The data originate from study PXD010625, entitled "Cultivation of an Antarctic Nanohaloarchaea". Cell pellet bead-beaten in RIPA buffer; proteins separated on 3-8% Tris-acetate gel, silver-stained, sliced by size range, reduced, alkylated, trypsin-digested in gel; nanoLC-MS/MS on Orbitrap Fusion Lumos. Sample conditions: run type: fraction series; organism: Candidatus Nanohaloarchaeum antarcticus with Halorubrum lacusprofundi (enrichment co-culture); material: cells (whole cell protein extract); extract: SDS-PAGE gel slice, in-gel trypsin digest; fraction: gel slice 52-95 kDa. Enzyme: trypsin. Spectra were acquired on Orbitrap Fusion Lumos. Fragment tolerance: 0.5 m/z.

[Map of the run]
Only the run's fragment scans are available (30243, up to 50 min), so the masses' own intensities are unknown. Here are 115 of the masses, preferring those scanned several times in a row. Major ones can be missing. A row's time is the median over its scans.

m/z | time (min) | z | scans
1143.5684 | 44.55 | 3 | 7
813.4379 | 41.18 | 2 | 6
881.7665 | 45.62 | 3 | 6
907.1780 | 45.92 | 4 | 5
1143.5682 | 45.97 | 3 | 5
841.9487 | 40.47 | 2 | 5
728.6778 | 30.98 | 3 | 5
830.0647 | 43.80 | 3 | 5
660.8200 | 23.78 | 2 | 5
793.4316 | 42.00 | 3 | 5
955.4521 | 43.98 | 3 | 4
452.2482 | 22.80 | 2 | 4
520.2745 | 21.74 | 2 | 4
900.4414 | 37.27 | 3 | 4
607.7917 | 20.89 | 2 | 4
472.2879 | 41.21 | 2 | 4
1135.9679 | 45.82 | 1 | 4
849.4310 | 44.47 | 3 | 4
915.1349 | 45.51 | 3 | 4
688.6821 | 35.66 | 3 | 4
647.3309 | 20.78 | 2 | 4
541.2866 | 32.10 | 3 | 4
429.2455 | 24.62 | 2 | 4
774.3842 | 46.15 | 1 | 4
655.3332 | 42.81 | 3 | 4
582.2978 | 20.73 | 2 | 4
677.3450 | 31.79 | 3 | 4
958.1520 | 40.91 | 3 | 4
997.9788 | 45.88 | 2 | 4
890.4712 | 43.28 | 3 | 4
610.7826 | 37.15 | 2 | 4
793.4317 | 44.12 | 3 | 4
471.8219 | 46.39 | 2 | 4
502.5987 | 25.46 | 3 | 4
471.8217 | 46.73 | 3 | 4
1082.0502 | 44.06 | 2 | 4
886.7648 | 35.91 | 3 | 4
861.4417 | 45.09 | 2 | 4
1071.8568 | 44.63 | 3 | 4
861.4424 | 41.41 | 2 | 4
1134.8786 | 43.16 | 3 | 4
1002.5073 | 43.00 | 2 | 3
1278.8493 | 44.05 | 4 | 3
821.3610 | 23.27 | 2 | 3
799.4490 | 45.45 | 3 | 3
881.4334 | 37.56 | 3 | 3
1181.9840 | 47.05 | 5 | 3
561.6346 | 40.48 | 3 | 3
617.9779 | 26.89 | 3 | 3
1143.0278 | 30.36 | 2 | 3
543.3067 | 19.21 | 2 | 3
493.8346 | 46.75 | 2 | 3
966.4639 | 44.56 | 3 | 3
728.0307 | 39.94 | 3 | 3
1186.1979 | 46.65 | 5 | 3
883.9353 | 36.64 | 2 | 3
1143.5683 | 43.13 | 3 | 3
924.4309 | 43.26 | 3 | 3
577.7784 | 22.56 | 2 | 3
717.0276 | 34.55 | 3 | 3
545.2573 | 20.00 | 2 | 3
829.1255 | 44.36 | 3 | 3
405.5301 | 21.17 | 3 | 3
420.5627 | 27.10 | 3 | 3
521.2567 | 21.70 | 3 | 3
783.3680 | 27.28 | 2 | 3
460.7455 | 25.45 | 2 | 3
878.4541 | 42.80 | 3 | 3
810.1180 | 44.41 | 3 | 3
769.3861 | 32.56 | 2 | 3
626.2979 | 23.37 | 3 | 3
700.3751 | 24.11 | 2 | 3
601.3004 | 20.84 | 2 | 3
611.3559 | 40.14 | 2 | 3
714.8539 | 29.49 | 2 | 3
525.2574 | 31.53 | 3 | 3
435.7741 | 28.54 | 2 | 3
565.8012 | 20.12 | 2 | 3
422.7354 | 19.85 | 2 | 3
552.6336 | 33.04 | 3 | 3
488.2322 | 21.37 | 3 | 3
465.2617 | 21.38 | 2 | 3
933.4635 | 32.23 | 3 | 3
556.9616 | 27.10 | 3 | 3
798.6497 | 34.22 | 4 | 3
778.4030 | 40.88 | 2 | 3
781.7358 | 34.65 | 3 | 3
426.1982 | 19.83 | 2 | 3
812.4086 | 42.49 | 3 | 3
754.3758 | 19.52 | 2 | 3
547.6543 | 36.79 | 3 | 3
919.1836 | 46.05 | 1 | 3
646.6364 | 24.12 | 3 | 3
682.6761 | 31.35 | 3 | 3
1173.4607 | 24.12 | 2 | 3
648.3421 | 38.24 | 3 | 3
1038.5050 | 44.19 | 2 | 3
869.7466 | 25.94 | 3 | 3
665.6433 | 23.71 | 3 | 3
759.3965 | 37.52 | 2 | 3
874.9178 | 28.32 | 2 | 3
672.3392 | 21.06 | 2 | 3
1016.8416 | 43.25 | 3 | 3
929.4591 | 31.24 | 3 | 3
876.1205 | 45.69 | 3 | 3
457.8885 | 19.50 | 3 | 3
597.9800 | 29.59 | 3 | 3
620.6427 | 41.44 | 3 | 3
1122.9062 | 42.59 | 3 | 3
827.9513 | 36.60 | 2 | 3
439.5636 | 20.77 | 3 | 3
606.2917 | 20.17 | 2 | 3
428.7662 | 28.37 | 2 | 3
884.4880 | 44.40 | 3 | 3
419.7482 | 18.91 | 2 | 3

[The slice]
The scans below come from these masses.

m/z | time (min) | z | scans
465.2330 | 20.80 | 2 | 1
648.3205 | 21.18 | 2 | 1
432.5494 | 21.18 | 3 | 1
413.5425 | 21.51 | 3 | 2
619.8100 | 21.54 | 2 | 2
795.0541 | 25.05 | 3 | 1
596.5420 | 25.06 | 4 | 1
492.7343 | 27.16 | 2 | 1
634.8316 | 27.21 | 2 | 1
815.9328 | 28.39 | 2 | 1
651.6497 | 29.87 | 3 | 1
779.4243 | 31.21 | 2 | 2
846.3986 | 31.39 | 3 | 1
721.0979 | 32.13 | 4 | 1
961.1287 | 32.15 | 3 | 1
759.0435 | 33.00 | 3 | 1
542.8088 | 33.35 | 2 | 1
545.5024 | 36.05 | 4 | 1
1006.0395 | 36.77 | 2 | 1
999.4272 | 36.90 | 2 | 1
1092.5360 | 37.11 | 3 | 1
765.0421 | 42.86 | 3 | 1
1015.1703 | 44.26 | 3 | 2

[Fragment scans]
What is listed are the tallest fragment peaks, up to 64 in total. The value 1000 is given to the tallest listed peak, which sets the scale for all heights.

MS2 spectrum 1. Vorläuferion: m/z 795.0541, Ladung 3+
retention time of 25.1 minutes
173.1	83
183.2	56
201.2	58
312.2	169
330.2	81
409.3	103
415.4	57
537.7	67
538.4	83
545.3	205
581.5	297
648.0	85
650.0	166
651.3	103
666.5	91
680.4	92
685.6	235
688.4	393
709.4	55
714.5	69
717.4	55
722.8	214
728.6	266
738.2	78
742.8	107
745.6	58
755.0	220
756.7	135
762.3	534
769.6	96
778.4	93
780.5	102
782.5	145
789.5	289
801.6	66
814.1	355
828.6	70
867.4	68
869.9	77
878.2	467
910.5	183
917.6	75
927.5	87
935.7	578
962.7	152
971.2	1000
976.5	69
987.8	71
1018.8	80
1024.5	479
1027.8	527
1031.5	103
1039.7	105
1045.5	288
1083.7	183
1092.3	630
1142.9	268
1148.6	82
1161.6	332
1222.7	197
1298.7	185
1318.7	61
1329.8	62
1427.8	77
Peptide: VTELADKAQEHHNQMIEAYR (prob. 99%)
Assignments:
409.3  y3+
538.4  y4+
651.3  y5+
782.5  y6+
910.5  y7+
1024.5  y8+
1161.6  y9+
581.5  y9++
1298.7  y10+
650.0  y10++
1427.8  y11+
714.5  y11++
778.4  y12++
814.1  y13++
878.2  y14++
935.7  y15++
971.2  y16++
648.0  y16+++
1027.8  y17++
685.6  y17+++
1092.3  y18++
1142.9  y19++
762.3  y19+++
201.2  b2+
330.2  b3+
828.6  b8+
1222.7  b11+
680.4  b12++
801.6  b14++
769.6  y12-H2O++
1018.8  y17-H2O++
183.2  b2-H2O+
312.2  b3-H2O+
173.1  a2+
728.6  b13-H2O++ or y18+++

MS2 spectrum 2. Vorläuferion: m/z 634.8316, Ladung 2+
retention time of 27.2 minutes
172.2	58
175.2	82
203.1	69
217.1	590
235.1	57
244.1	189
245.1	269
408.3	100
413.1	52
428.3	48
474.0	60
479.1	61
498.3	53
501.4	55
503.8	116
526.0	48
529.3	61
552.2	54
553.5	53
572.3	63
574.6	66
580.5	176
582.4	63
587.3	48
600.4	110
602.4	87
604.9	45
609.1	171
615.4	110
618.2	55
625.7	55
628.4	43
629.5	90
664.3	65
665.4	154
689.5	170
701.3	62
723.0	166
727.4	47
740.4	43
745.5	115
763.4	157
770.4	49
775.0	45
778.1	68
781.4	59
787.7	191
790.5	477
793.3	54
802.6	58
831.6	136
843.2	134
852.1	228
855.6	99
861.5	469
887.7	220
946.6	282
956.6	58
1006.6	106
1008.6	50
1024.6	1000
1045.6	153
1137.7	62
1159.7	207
Peptide: MIYATSSATVPK (prob. 99%)
Assignments:
244.1  y2+
602.4  y6+
689.5  y7+
790.5  y8+
861.5  y9+
1024.6  y10+
1137.7  y11+
245.1  b2+
408.3  b3+
479.1  b4+
580.5  b5+
498.3  y5-NH3+
1006.6  y10-H2O+
503.8  y10-H2O++
217.1  a2+
552.2  a5+

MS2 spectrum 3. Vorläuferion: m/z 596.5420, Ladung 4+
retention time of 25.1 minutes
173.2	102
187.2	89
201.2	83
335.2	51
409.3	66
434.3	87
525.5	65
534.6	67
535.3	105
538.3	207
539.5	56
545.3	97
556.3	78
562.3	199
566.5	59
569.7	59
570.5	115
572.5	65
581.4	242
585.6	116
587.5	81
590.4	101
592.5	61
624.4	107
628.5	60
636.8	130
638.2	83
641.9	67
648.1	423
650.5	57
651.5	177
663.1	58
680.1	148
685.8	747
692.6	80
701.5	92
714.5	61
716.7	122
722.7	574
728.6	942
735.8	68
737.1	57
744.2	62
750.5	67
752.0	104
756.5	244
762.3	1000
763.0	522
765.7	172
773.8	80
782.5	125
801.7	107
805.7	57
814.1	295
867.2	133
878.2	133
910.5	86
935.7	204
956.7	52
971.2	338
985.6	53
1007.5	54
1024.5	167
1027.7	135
The same neutral mass as scan 1, at another charge and at about the same time. The peaks in common include that scan's y13++, y14++, y15++, y16++, y16+++, y17++, y17+++ and y19+++.
Peptide: VTELADKAQEHHNQMIEAYR (prob. 99%)
Assignments:
409.3  y3+
538.3  y4+
651.5  y5+
782.5  y6+
910.5  y7+
1024.5  y8+
581.4  y9++
714.5  y11++
814.1  y13++
878.2  y14++
935.7  y15++
971.2  y16++
648.1  y16+++
1027.7  y17++
685.8  y17+++
762.3  y19+++
201.2  b2+
956.7  b9+
801.7  b14++
867.2  b15++
1007.5  y8-NH3+
173.2  a2+
728.6  y18+++ or b13-H2O++
539.5  y4+ 13C

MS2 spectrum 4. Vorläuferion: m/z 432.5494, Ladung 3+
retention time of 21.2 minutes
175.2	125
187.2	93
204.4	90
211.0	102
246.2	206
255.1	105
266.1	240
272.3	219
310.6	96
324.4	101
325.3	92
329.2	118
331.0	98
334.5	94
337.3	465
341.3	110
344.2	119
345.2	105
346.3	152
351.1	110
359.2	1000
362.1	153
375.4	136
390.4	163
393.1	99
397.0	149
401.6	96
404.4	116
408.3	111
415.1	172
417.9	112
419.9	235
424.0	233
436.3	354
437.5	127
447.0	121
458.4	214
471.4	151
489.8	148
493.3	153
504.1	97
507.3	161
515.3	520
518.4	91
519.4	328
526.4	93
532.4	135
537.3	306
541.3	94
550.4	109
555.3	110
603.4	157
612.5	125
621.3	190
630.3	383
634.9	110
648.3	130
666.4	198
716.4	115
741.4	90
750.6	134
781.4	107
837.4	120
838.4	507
Peptide: (+57.02)-AHAVTEDGVSPR (prob. 45%); or AH(+57.02)AVTEDGVSPR (prob. 30%)
The site of the modification is ambiguous.
Assignments (top candidate):
175.2  y1+
272.3  y2+
359.2  y3+
458.4  y4+
515.3  y5+
630.3  y6+
266.1  b2+
337.3  b3+
436.3  b4+
537.3  b5+
666.4  b6+
781.4  b7+
838.4  b8+
419.9  b8++
519.4  b5-H2O+
648.3  b6-H2O+
437.5  b4+ 13C

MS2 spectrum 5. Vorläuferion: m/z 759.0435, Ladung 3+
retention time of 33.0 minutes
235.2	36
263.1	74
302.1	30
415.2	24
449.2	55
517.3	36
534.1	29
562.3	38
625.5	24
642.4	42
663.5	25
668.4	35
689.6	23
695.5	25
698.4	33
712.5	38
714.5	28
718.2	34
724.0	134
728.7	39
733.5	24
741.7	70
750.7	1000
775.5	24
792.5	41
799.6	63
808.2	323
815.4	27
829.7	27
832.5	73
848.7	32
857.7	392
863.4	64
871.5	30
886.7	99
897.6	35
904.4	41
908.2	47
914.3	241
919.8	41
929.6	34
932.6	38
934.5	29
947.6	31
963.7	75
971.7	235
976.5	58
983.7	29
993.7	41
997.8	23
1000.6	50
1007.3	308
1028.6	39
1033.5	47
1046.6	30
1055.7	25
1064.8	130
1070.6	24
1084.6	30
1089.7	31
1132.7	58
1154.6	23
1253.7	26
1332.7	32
Peptide: FDADLVDPTVRVDGEEVAATR (prob. 99%)
Assignments:
517.3  y5+
775.5  y7+
832.5  y8+
947.6  y9+
1046.6  y10+
750.7  y14++
808.2  y15++
857.7  y16++
914.3  y17++
971.7  y18++
1007.3  y19++
1064.8  y20++
263.1  b2+
449.2  b4+
562.3  b5+
1000.6  b19++
235.2  a2+

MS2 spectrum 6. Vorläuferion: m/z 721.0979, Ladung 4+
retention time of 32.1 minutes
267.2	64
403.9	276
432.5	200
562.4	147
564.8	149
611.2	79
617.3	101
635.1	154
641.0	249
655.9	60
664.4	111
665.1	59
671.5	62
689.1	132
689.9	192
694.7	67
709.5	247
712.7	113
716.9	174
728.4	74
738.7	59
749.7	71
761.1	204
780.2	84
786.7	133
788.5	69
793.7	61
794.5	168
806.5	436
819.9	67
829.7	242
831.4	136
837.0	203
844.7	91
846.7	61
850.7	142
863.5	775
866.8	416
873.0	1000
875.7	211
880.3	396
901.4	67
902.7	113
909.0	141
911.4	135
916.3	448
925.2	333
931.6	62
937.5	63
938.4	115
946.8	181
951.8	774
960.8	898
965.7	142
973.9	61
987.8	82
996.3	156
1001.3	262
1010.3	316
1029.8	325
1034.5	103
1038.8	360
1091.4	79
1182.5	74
Peptide: EHEEAARDEDGRLLAGVAVGPFEEER (prob. 99%)
Assignments:
562.4  y4+
709.5  y5+
806.5  y6+
403.9  y6++
863.5  y7+
432.5  y7++
850.7  y16++
786.7  y22+++
829.7  y23+++
267.2  b2+
938.4  b8+
1182.5  b10+
875.7  b16++
925.2  b17++
617.3  b17+++
960.8  b18++
641.0  b18+++
1010.3  b19++
1038.8  b20++
788.5  y6-H2O+
916.3  b17-H2O++
951.8  b18-H2O++
1001.3  b19-H2O++
866.8  b16-H2O++ or y24-H2O+++
1029.8  b20-H2O++ or y19++
716.9  prec-H2O++++

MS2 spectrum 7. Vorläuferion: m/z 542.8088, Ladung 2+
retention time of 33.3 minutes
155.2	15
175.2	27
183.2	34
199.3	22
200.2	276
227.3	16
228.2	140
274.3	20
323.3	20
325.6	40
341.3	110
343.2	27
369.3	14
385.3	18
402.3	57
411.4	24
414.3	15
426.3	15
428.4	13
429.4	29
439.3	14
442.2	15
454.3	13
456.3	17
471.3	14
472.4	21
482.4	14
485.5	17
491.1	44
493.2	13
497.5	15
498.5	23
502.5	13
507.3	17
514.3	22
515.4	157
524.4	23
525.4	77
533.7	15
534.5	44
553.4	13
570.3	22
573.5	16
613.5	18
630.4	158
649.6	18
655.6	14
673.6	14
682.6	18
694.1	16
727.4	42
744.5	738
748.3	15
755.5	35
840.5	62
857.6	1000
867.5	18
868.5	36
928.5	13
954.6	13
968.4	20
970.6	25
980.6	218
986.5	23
Peptide: NLLNDIQVR (prob. 99%)
Assignments:
175.2  y1+
274.3  y2+
402.3  y3+
515.4  y4+
630.4  y5+
744.5  y6+
857.6  y7+
429.4  y7++
970.6  y8+
228.2  b2+
341.3  b3+
570.3  b5+
727.4  y6-NH3+
840.5  y7-NH3+
200.2  a2+

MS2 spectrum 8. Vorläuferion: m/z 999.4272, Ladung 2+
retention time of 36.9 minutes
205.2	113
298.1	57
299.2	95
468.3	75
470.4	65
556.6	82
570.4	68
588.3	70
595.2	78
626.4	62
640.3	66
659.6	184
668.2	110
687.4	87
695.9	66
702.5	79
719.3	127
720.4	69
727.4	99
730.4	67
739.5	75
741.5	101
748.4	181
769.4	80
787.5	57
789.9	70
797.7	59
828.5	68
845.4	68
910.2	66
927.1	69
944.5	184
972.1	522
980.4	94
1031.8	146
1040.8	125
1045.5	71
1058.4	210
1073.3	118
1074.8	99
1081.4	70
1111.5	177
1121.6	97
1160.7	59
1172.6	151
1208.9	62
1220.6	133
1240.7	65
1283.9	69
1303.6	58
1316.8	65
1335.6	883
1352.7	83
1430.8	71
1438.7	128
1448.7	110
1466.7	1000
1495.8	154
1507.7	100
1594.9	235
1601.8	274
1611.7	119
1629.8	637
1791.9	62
Peptide: YNMTTHPVEFDMYYSV at M+1 (prob. 99%)
Assignments:
205.2  y2+
748.4  b6+
845.4  b7+
944.5  b8+
1220.6  b10+
1335.6  b11+
1466.7  b12+
1629.8  b13+
730.4  b6-H2O+
828.5  b7-NH3+
1448.7  b12-H2O+
1611.7  b13-H2O+
1045.5  a9+
1438.7  a12+

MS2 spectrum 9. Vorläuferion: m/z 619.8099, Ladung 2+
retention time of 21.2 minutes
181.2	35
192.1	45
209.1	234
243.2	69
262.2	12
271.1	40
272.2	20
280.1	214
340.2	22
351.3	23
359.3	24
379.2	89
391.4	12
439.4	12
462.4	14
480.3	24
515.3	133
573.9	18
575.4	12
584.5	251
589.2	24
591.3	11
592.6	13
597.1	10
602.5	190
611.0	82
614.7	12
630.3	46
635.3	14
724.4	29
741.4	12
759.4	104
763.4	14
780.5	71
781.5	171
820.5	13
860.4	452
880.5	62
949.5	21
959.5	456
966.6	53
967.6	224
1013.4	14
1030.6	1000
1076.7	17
Peptide: AHAVTEDGVSPR (prob. 99%)
Assignments:
272.2  y2+
359.3  y3+
515.3  y5+
630.3  y6+
759.4  y7+
860.4  y8+
959.5  y9+
1030.6  y10+
584.5  y11++
209.1  b2+
280.1  b3+
379.2  b4+
480.3  b5+
724.4  b7+
781.5  b8+
880.5  b9+
967.6  b10+
741.4  y7-H2O+
192.1  b2-NH3+
262.2  b3-H2O+
591.3  b6-H2O+
949.5  b10-H2O+
181.2  a2+
351.3  a4+
611.0  prec-H2O++

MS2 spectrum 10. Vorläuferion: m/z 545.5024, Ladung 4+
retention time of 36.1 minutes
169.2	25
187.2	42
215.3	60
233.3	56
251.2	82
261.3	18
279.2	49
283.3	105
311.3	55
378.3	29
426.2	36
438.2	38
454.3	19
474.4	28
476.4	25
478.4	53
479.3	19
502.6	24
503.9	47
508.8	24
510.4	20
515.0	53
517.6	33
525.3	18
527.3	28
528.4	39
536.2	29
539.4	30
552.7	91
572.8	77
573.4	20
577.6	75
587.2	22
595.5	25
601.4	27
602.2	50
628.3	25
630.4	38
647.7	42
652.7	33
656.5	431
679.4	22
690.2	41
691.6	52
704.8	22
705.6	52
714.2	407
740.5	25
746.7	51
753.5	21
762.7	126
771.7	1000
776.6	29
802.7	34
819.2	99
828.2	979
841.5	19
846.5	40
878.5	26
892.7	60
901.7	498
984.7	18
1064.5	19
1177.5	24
Peptide: VDYFLDDGTFHEFDRFR (prob. 99%)
Assignments:
478.4  y3+
740.5  y5+
656.5  y10++
714.2  y11++
771.7  y12++
828.2  y13++
552.7  y13+++
901.7  y14++
215.3  b2+
378.3  b3+
762.7  y12-H2O++ or y12-NH3++
819.2  y13-H2O++ or y13-NH3++
479.3  y3+ 13C

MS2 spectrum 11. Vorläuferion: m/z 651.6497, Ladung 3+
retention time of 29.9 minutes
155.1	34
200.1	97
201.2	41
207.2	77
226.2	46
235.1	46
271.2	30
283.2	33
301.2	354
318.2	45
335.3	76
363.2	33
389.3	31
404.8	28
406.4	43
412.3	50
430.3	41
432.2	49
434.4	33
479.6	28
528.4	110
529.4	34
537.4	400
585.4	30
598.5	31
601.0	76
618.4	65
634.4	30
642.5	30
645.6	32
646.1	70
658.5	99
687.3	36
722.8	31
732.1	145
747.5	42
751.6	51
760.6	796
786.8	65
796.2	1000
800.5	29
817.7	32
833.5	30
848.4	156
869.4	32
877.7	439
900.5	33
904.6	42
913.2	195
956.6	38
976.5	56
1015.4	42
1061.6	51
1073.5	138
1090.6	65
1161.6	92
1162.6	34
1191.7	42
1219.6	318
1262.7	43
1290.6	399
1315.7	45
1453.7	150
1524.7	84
Peptide: GAAYAGFDEDRLGTVEPGK (prob. 99%)
Assignments:
301.2  y3+
430.3  y4+
687.3  y7+
800.5  y8+
956.6  y9+
601.0  y11++
1315.7  y12+
658.5  y12++
732.1  y13++
760.6  y14++
796.2  y15++
877.7  y16++
913.2  y17++
200.1  b3+
363.2  b4+
434.4  b5+
283.2  y3-H2O+
412.3  y4-H2O+

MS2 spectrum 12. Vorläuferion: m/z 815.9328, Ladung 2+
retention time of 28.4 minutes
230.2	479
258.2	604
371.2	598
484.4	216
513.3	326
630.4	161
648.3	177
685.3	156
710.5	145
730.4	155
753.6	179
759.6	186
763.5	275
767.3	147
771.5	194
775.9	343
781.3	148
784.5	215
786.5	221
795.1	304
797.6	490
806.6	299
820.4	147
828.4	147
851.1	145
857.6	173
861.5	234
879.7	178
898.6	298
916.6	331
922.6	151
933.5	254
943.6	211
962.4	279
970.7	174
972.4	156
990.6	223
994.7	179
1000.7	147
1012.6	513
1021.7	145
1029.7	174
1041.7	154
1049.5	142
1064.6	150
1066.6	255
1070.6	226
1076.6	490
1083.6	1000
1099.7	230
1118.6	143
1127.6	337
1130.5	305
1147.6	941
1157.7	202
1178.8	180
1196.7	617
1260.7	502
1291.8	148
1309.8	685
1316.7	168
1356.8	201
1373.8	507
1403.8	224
Peptide: (+57.02)-TVLIANTSNM(+15.99)PVAAR (prob. 70%)
Assignments:
513.3  y5+
861.5  y8+
962.4  y9+
1076.6  y10+
1147.6  y11+
1260.7  y12+
1373.8  y13+
258.2  b2+
371.2  b3+
484.4  b4+
857.6  b8+
1118.6  b10+
1356.8  y13-NH3+
230.2  a2+

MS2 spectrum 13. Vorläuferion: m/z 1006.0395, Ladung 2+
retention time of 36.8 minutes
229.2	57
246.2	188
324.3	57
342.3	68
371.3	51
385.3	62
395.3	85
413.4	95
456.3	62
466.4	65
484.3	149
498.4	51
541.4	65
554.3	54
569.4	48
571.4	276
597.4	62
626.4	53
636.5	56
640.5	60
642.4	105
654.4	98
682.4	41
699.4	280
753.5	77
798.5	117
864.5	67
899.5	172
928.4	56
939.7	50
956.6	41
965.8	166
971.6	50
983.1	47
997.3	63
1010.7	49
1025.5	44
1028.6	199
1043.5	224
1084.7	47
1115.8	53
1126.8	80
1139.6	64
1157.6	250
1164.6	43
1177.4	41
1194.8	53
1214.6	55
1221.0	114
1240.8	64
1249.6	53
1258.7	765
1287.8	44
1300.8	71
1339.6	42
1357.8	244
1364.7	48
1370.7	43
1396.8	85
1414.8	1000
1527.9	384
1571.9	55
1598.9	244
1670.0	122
Peptide: EVLAALGVTEETVGAPIDAR (prob. 99%)
Assignments:
246.2  y2+
571.4  y5+
642.4  y6+
699.4  y7+
798.5  y8+
899.5  y9+
1028.6  y10+
1157.6  y11+
1258.7  y12+
1357.8  y13+
1414.8  y14+
1527.9  y15+
1598.9  y16+
1670.0  y17+
342.3  b3+
413.4  b4+
484.3  b5+
597.4  b6+
654.4  b7+
753.5  b8+
554.3  y5-NH3+
682.4  y7-NH3+
1010.7  y10-H2O+
1139.6  y11-H2O+
1240.8  y12-H2O+
1396.8  y14-H2O+
324.3  b3-H2O+
395.3  b4-H2O+
466.4  b5-H2O+
636.5  b7-H2O+
385.3  a4+
569.4  a6+
626.4  a7+
1084.7  a11+
997.3  prec-H2O++

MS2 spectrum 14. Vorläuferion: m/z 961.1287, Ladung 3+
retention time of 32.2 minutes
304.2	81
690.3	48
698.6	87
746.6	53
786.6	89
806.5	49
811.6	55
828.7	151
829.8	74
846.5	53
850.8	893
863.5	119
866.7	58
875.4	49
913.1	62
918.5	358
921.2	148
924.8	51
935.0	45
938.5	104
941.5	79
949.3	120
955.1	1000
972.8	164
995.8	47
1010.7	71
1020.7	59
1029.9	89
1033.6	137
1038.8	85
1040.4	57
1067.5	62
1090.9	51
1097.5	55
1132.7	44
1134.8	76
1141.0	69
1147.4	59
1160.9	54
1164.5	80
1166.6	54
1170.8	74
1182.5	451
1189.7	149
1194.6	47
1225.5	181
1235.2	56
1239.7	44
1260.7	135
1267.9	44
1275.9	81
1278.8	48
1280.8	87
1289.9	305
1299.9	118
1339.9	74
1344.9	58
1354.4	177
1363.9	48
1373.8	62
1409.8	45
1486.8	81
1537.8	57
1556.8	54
Same neutral mass as scan 6, at another charge and at about the same time. The peaks in common include scan 6's b8+, b10+, b16++, b20++, y7+, y16++ and y22+++.
Peptide: EHEEAARDEDGRLLAGVAVGPFEEER (prob. 99%)
Assignments:
304.2  y2+
863.5  y7+
1033.6  y9+
1132.7  y10+
1189.7  y11+
1260.7  y12+
1373.8  y13+
1486.8  y14+
850.8  y16++
972.8  y18++
786.6  y22+++
918.5  y25+++
938.5  b8+
1067.5  b9+
1182.5  b10+
1239.7  b11+
698.6  b12++
811.6  b14++
875.4  b16++
1038.8  b20++
1160.9  b22++
1225.5  b23++
1289.9  b24++
1354.4  b25++
1134.8  y21-H2O++
1164.5  b10-H2O+
1280.8  b24-H2O++
1029.9  b20-H2O++ or y19++
955.1  prec-H2O+++

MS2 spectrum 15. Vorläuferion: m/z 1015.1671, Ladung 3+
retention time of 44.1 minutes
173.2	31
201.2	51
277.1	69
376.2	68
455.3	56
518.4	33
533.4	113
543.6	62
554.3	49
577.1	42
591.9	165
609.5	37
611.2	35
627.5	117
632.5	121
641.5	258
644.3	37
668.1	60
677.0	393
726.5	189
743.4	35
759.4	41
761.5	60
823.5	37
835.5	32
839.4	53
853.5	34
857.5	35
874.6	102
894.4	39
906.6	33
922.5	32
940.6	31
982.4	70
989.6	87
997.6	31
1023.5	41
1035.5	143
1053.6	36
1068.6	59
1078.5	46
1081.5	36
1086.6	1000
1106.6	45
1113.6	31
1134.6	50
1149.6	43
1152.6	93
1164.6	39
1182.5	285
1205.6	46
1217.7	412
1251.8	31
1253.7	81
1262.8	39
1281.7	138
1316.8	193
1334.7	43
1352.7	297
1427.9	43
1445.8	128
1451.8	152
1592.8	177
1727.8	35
Peptide: not identified

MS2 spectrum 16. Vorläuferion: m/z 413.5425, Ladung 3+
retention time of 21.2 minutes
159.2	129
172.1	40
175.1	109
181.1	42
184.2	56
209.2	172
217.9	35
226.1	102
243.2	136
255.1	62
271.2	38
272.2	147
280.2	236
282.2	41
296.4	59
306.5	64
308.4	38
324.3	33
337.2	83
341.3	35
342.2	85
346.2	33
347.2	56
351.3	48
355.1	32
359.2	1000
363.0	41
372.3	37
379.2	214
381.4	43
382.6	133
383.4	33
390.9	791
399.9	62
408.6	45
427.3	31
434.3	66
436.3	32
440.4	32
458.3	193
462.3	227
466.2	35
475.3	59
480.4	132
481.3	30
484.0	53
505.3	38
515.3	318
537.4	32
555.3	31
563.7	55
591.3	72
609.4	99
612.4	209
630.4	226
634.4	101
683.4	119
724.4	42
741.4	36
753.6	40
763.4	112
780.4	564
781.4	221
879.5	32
Same neutral mass as scan 9, at another charge and at about the same time. The peaks in common include that scan's b3+, b4+, b5+, b7+, y2+, y3+, y5+ and y6+.
Peptide: AHAVTEDGVSPR (prob. 99%)
Assignments:
175.1  y1+
272.2  y2+
359.2  y3+
458.3  y4+
515.3  y5+
630.4  y6+
209.2  b2+
280.2  b3+
379.2  b4+
480.4  b5+
609.4  b6+
724.4  b7+
390.9  b8++
341.3  y3-H2O+
342.2  y3-NH3+
612.4  y6-H2O+
741.4  y7-H2O+
462.3  b5-H2O+
591.3  b6-H2O+
763.4  b8-H2O+
351.3  a4+
481.3  b5+ 13C

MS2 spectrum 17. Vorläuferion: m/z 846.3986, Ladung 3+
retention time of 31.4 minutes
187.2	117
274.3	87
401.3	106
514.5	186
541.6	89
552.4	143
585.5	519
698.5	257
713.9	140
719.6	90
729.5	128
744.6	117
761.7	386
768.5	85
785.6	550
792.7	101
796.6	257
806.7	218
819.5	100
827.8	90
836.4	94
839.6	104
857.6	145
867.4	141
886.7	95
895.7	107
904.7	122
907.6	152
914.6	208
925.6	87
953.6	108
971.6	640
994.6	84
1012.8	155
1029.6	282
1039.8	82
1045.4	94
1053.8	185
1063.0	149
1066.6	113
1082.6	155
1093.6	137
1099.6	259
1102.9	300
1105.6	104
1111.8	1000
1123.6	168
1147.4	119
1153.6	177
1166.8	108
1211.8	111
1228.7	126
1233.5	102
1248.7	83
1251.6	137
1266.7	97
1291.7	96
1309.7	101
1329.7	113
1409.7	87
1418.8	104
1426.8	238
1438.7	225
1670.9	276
Peptide: ADEPTTDHPFPTEQGESIALREP (prob. 99%)
Assignments:
401.3  y3+
514.5  y4+
585.5  y5+
698.5  y6+
785.6  y7+
914.6  y8+
971.6  y9+
1099.6  y10+
1228.7  y11+
1329.7  y12+
1426.8  y13+
713.9  y13++
1670.9  y15+
836.4  y15++
904.7  y16++
1063.0  y19++
1111.8  y20++
1233.5  y22++
187.2  b2+
867.4  b8+
1309.7  b12+
1438.7  b13+
1147.4  b21++
1211.8  b22++
768.5  y7-NH3+
1082.6  y10-NH3+
895.7  y16-H2O++
1093.6  b10-H2O+
1291.7  b12-H2O+
1012.8  y18++ or b19++

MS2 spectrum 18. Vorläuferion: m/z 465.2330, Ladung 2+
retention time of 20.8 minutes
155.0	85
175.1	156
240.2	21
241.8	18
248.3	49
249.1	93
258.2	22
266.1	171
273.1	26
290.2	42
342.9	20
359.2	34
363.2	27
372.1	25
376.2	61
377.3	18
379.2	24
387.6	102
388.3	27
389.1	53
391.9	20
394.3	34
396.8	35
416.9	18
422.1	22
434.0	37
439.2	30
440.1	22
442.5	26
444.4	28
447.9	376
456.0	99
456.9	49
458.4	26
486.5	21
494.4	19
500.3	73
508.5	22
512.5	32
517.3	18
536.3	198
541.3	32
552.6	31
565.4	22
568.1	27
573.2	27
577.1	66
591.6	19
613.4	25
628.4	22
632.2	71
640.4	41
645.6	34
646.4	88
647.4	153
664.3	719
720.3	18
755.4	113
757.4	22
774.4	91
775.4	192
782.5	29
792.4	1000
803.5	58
Peptide: HQQFVDR (prob. 99%)
Assignments:
175.1  y1+
290.2  y2+
536.3  y4+
664.3  y5+
792.4  y6+
266.1  b2+
394.3  b3+
541.3  b4+
640.4  b5+
755.4  b6+
273.1  y2-NH3+
646.4  y5-H2O+
647.4  y5-NH3+
774.4  y6-H2O+
775.4  y6-NH3+
249.1  b2-NH3+
376.2  b3-H2O+

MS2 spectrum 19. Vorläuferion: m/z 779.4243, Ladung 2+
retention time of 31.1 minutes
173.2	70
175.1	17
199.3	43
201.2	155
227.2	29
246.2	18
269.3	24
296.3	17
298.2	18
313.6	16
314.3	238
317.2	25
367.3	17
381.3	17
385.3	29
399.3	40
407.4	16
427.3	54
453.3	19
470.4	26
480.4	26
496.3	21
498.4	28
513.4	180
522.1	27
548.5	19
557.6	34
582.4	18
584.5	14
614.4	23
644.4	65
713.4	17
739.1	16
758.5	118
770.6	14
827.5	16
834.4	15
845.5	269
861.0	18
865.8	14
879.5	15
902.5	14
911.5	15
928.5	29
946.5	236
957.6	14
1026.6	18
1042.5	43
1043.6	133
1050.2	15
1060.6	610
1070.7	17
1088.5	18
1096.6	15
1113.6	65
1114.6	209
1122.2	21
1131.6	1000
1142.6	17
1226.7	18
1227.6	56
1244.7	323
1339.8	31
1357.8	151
Peptide: TVLIANTSNMPVAAR (prob. 99%)
Assignments:
175.1  y1+
246.2  y2+
317.2  y3+
513.4  y5+
644.4  y6+
758.5  y7+
845.5  y8+
946.5  y9+
1060.6  y10+
1131.6  y11+
1244.7  y12+
1357.8  y13+
201.2  b2+
314.3  b3+
427.3  b4+
498.4  b5+
713.4  b7+
1142.6  b11+
496.3  y5-NH3+
928.5  y9-H2O+
1042.5  y10-H2O+
1043.6  y10-NH3+
1113.6  y11-H2O+
1227.6  y12-NH3+
1339.8  y13-H2O+
480.4  b5-H2O+
173.2  a2+
470.4  a5+
1114.6  y11-NH3+ or a11+

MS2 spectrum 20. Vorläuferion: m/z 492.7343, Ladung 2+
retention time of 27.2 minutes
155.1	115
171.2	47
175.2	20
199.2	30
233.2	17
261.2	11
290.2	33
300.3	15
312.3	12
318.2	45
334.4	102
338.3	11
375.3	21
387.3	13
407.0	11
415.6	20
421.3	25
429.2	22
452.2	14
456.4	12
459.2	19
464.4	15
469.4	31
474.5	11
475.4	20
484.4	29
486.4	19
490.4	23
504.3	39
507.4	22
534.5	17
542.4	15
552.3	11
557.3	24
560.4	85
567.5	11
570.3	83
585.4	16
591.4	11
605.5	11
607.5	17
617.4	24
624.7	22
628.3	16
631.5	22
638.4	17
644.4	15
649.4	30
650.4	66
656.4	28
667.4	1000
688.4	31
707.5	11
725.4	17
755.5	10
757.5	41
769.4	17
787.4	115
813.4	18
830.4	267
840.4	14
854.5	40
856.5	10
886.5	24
Peptide: GPYPTMYR (prob. 99%)
Assignments:
469.4  y3+
570.3  y4+
667.4  y5+
334.4  y5++
830.4  y6+
155.1  b2+
318.2  b3+
649.4  y5-H2O+
650.4  y5-NH3+
290.2  a3+

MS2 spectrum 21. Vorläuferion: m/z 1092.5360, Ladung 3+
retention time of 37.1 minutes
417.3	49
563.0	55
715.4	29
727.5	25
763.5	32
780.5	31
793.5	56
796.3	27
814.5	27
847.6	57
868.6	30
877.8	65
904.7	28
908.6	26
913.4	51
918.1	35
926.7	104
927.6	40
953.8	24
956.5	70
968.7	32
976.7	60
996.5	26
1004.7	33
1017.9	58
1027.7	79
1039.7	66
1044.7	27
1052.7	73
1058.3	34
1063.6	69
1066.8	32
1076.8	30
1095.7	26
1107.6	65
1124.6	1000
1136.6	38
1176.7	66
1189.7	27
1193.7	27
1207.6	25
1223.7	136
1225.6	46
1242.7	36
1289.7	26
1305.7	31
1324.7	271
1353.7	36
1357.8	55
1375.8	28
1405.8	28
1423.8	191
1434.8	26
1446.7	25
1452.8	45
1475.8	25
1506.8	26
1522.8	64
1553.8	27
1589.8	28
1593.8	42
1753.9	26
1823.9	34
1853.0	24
Peptide: MKSTAEDYLGEKVTEAVVTVPAYFNDNQR (prob. 99%)
Assignments:
417.3  y3+
793.5  y6+
956.5  y7+
1124.6  y9+
1223.7  y10+
1324.7  y11+
1423.8  y12+
1522.8  y13+
1593.8  y14+
1823.9  y16+
763.5  b7+
1039.7  b9+
1225.6  b11+
1353.7  b12+
1452.8  b13+
1553.8  b14+
1753.9  b16+
1853.0  b17+
976.7  b18++
1076.8  b20++
1107.6  y9-NH3+
1305.7  y23-H2O++
1207.6  b11-H2O+
1434.8  b13-H2O+
926.7  b17++ or b8+

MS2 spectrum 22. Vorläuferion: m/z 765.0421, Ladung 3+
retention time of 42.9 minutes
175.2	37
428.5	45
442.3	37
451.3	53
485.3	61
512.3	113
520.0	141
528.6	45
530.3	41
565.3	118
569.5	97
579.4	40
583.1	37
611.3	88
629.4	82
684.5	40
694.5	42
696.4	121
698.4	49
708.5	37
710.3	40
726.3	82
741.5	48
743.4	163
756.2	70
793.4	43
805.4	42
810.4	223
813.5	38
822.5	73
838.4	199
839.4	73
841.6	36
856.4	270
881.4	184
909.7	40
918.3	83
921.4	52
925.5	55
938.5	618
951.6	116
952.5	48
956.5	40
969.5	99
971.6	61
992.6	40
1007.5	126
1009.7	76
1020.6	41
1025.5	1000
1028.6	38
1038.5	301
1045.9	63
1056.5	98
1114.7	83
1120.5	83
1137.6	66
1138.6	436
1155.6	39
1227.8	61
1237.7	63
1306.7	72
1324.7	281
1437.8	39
Peptide: no reliable match

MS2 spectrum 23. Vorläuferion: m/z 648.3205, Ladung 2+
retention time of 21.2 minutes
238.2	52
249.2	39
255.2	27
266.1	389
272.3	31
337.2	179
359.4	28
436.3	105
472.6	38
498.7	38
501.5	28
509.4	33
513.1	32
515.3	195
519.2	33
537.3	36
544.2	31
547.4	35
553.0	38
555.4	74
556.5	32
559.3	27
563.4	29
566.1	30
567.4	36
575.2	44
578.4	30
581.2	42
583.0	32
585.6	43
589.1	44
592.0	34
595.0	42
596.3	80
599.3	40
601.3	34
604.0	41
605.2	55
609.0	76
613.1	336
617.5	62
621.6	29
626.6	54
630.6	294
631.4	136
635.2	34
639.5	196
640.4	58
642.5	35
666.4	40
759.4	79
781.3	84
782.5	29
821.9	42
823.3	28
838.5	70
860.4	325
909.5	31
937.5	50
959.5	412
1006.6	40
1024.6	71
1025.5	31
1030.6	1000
Against scan 16, this peptide measures about 57.02 Da heavier. Recurring here: that scan's y2+ and y5+. Shifted by that mass: scan 16's b2+ to 266.1, b3+ to 337.2, b4+ to 436.3, b5+ to 537.3, b6+ to 666.4.
Peptide: AH(+57.02)AVTEDGVSPR (prob. 70%); or (+57.02)-AHAVTEDGVSPR (prob. 5%)
The site of the modification is ambiguous.
Assignments (top candidate):
272.3  y2+
515.3  y5+
759.4  y7+
860.4  y8+
959.5  y9+
1030.6  y10+
613.1  y11++
266.1  b2+
337.2  b3+
436.3  b4+
537.3  b5+
666.4  b6+
781.3  b7+
838.5  b8+
937.5  b9+
1024.6  b10+
255.2  y2-NH3+
1006.6  b10-H2O+
238.2  a2+
639.5  prec-H2O++
1025.5  b10+ 13C

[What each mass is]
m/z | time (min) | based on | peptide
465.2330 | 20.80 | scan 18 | HQQFVDR
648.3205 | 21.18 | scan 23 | AH(+57.02)AVTEDGVSPR (uncertain)
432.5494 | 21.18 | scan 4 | (+57.02)-AHAVTEDGVSPR (only a guess)
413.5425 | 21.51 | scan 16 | AHAVTEDGVSPR
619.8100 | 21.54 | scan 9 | AHAVTEDGVSPR
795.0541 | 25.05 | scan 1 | VTELADKAQEHHNQMIEAYR
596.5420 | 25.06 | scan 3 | VTELADKAQEHHNQMIEAYR
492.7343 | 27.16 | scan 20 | GPYPTMYR
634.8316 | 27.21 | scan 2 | MIYATSSATVPK
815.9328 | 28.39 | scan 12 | (+57.02)-TVLIANTSNM(+15.99)PVAAR (uncertain)
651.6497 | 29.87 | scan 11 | GAAYAGFDEDRLGTVEPGK
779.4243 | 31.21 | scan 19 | TVLIANTSNMPVAAR
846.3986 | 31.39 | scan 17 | ADEPTTDHPFPTEQGESIALREP
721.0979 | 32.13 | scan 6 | EHEEAARDEDGRLLAGVAVGPFEEER
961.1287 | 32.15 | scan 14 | EHEEAARDEDGRLLAGVAVGPFEEER
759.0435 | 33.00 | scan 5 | FDADLVDPTVRVDGEEVAATR
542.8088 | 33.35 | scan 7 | NLLNDIQVR
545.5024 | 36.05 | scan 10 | VDYFLDDGTFHEFDRFR
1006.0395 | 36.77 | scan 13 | EVLAALGVTEETVGAPIDAR
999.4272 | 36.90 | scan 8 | YNMTTHPVEFDMYYSV at M+1
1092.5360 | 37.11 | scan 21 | MKSTAEDYLGEKVTEAVVTVPAYFNDNQR
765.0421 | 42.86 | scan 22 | unknown
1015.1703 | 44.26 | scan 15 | unknown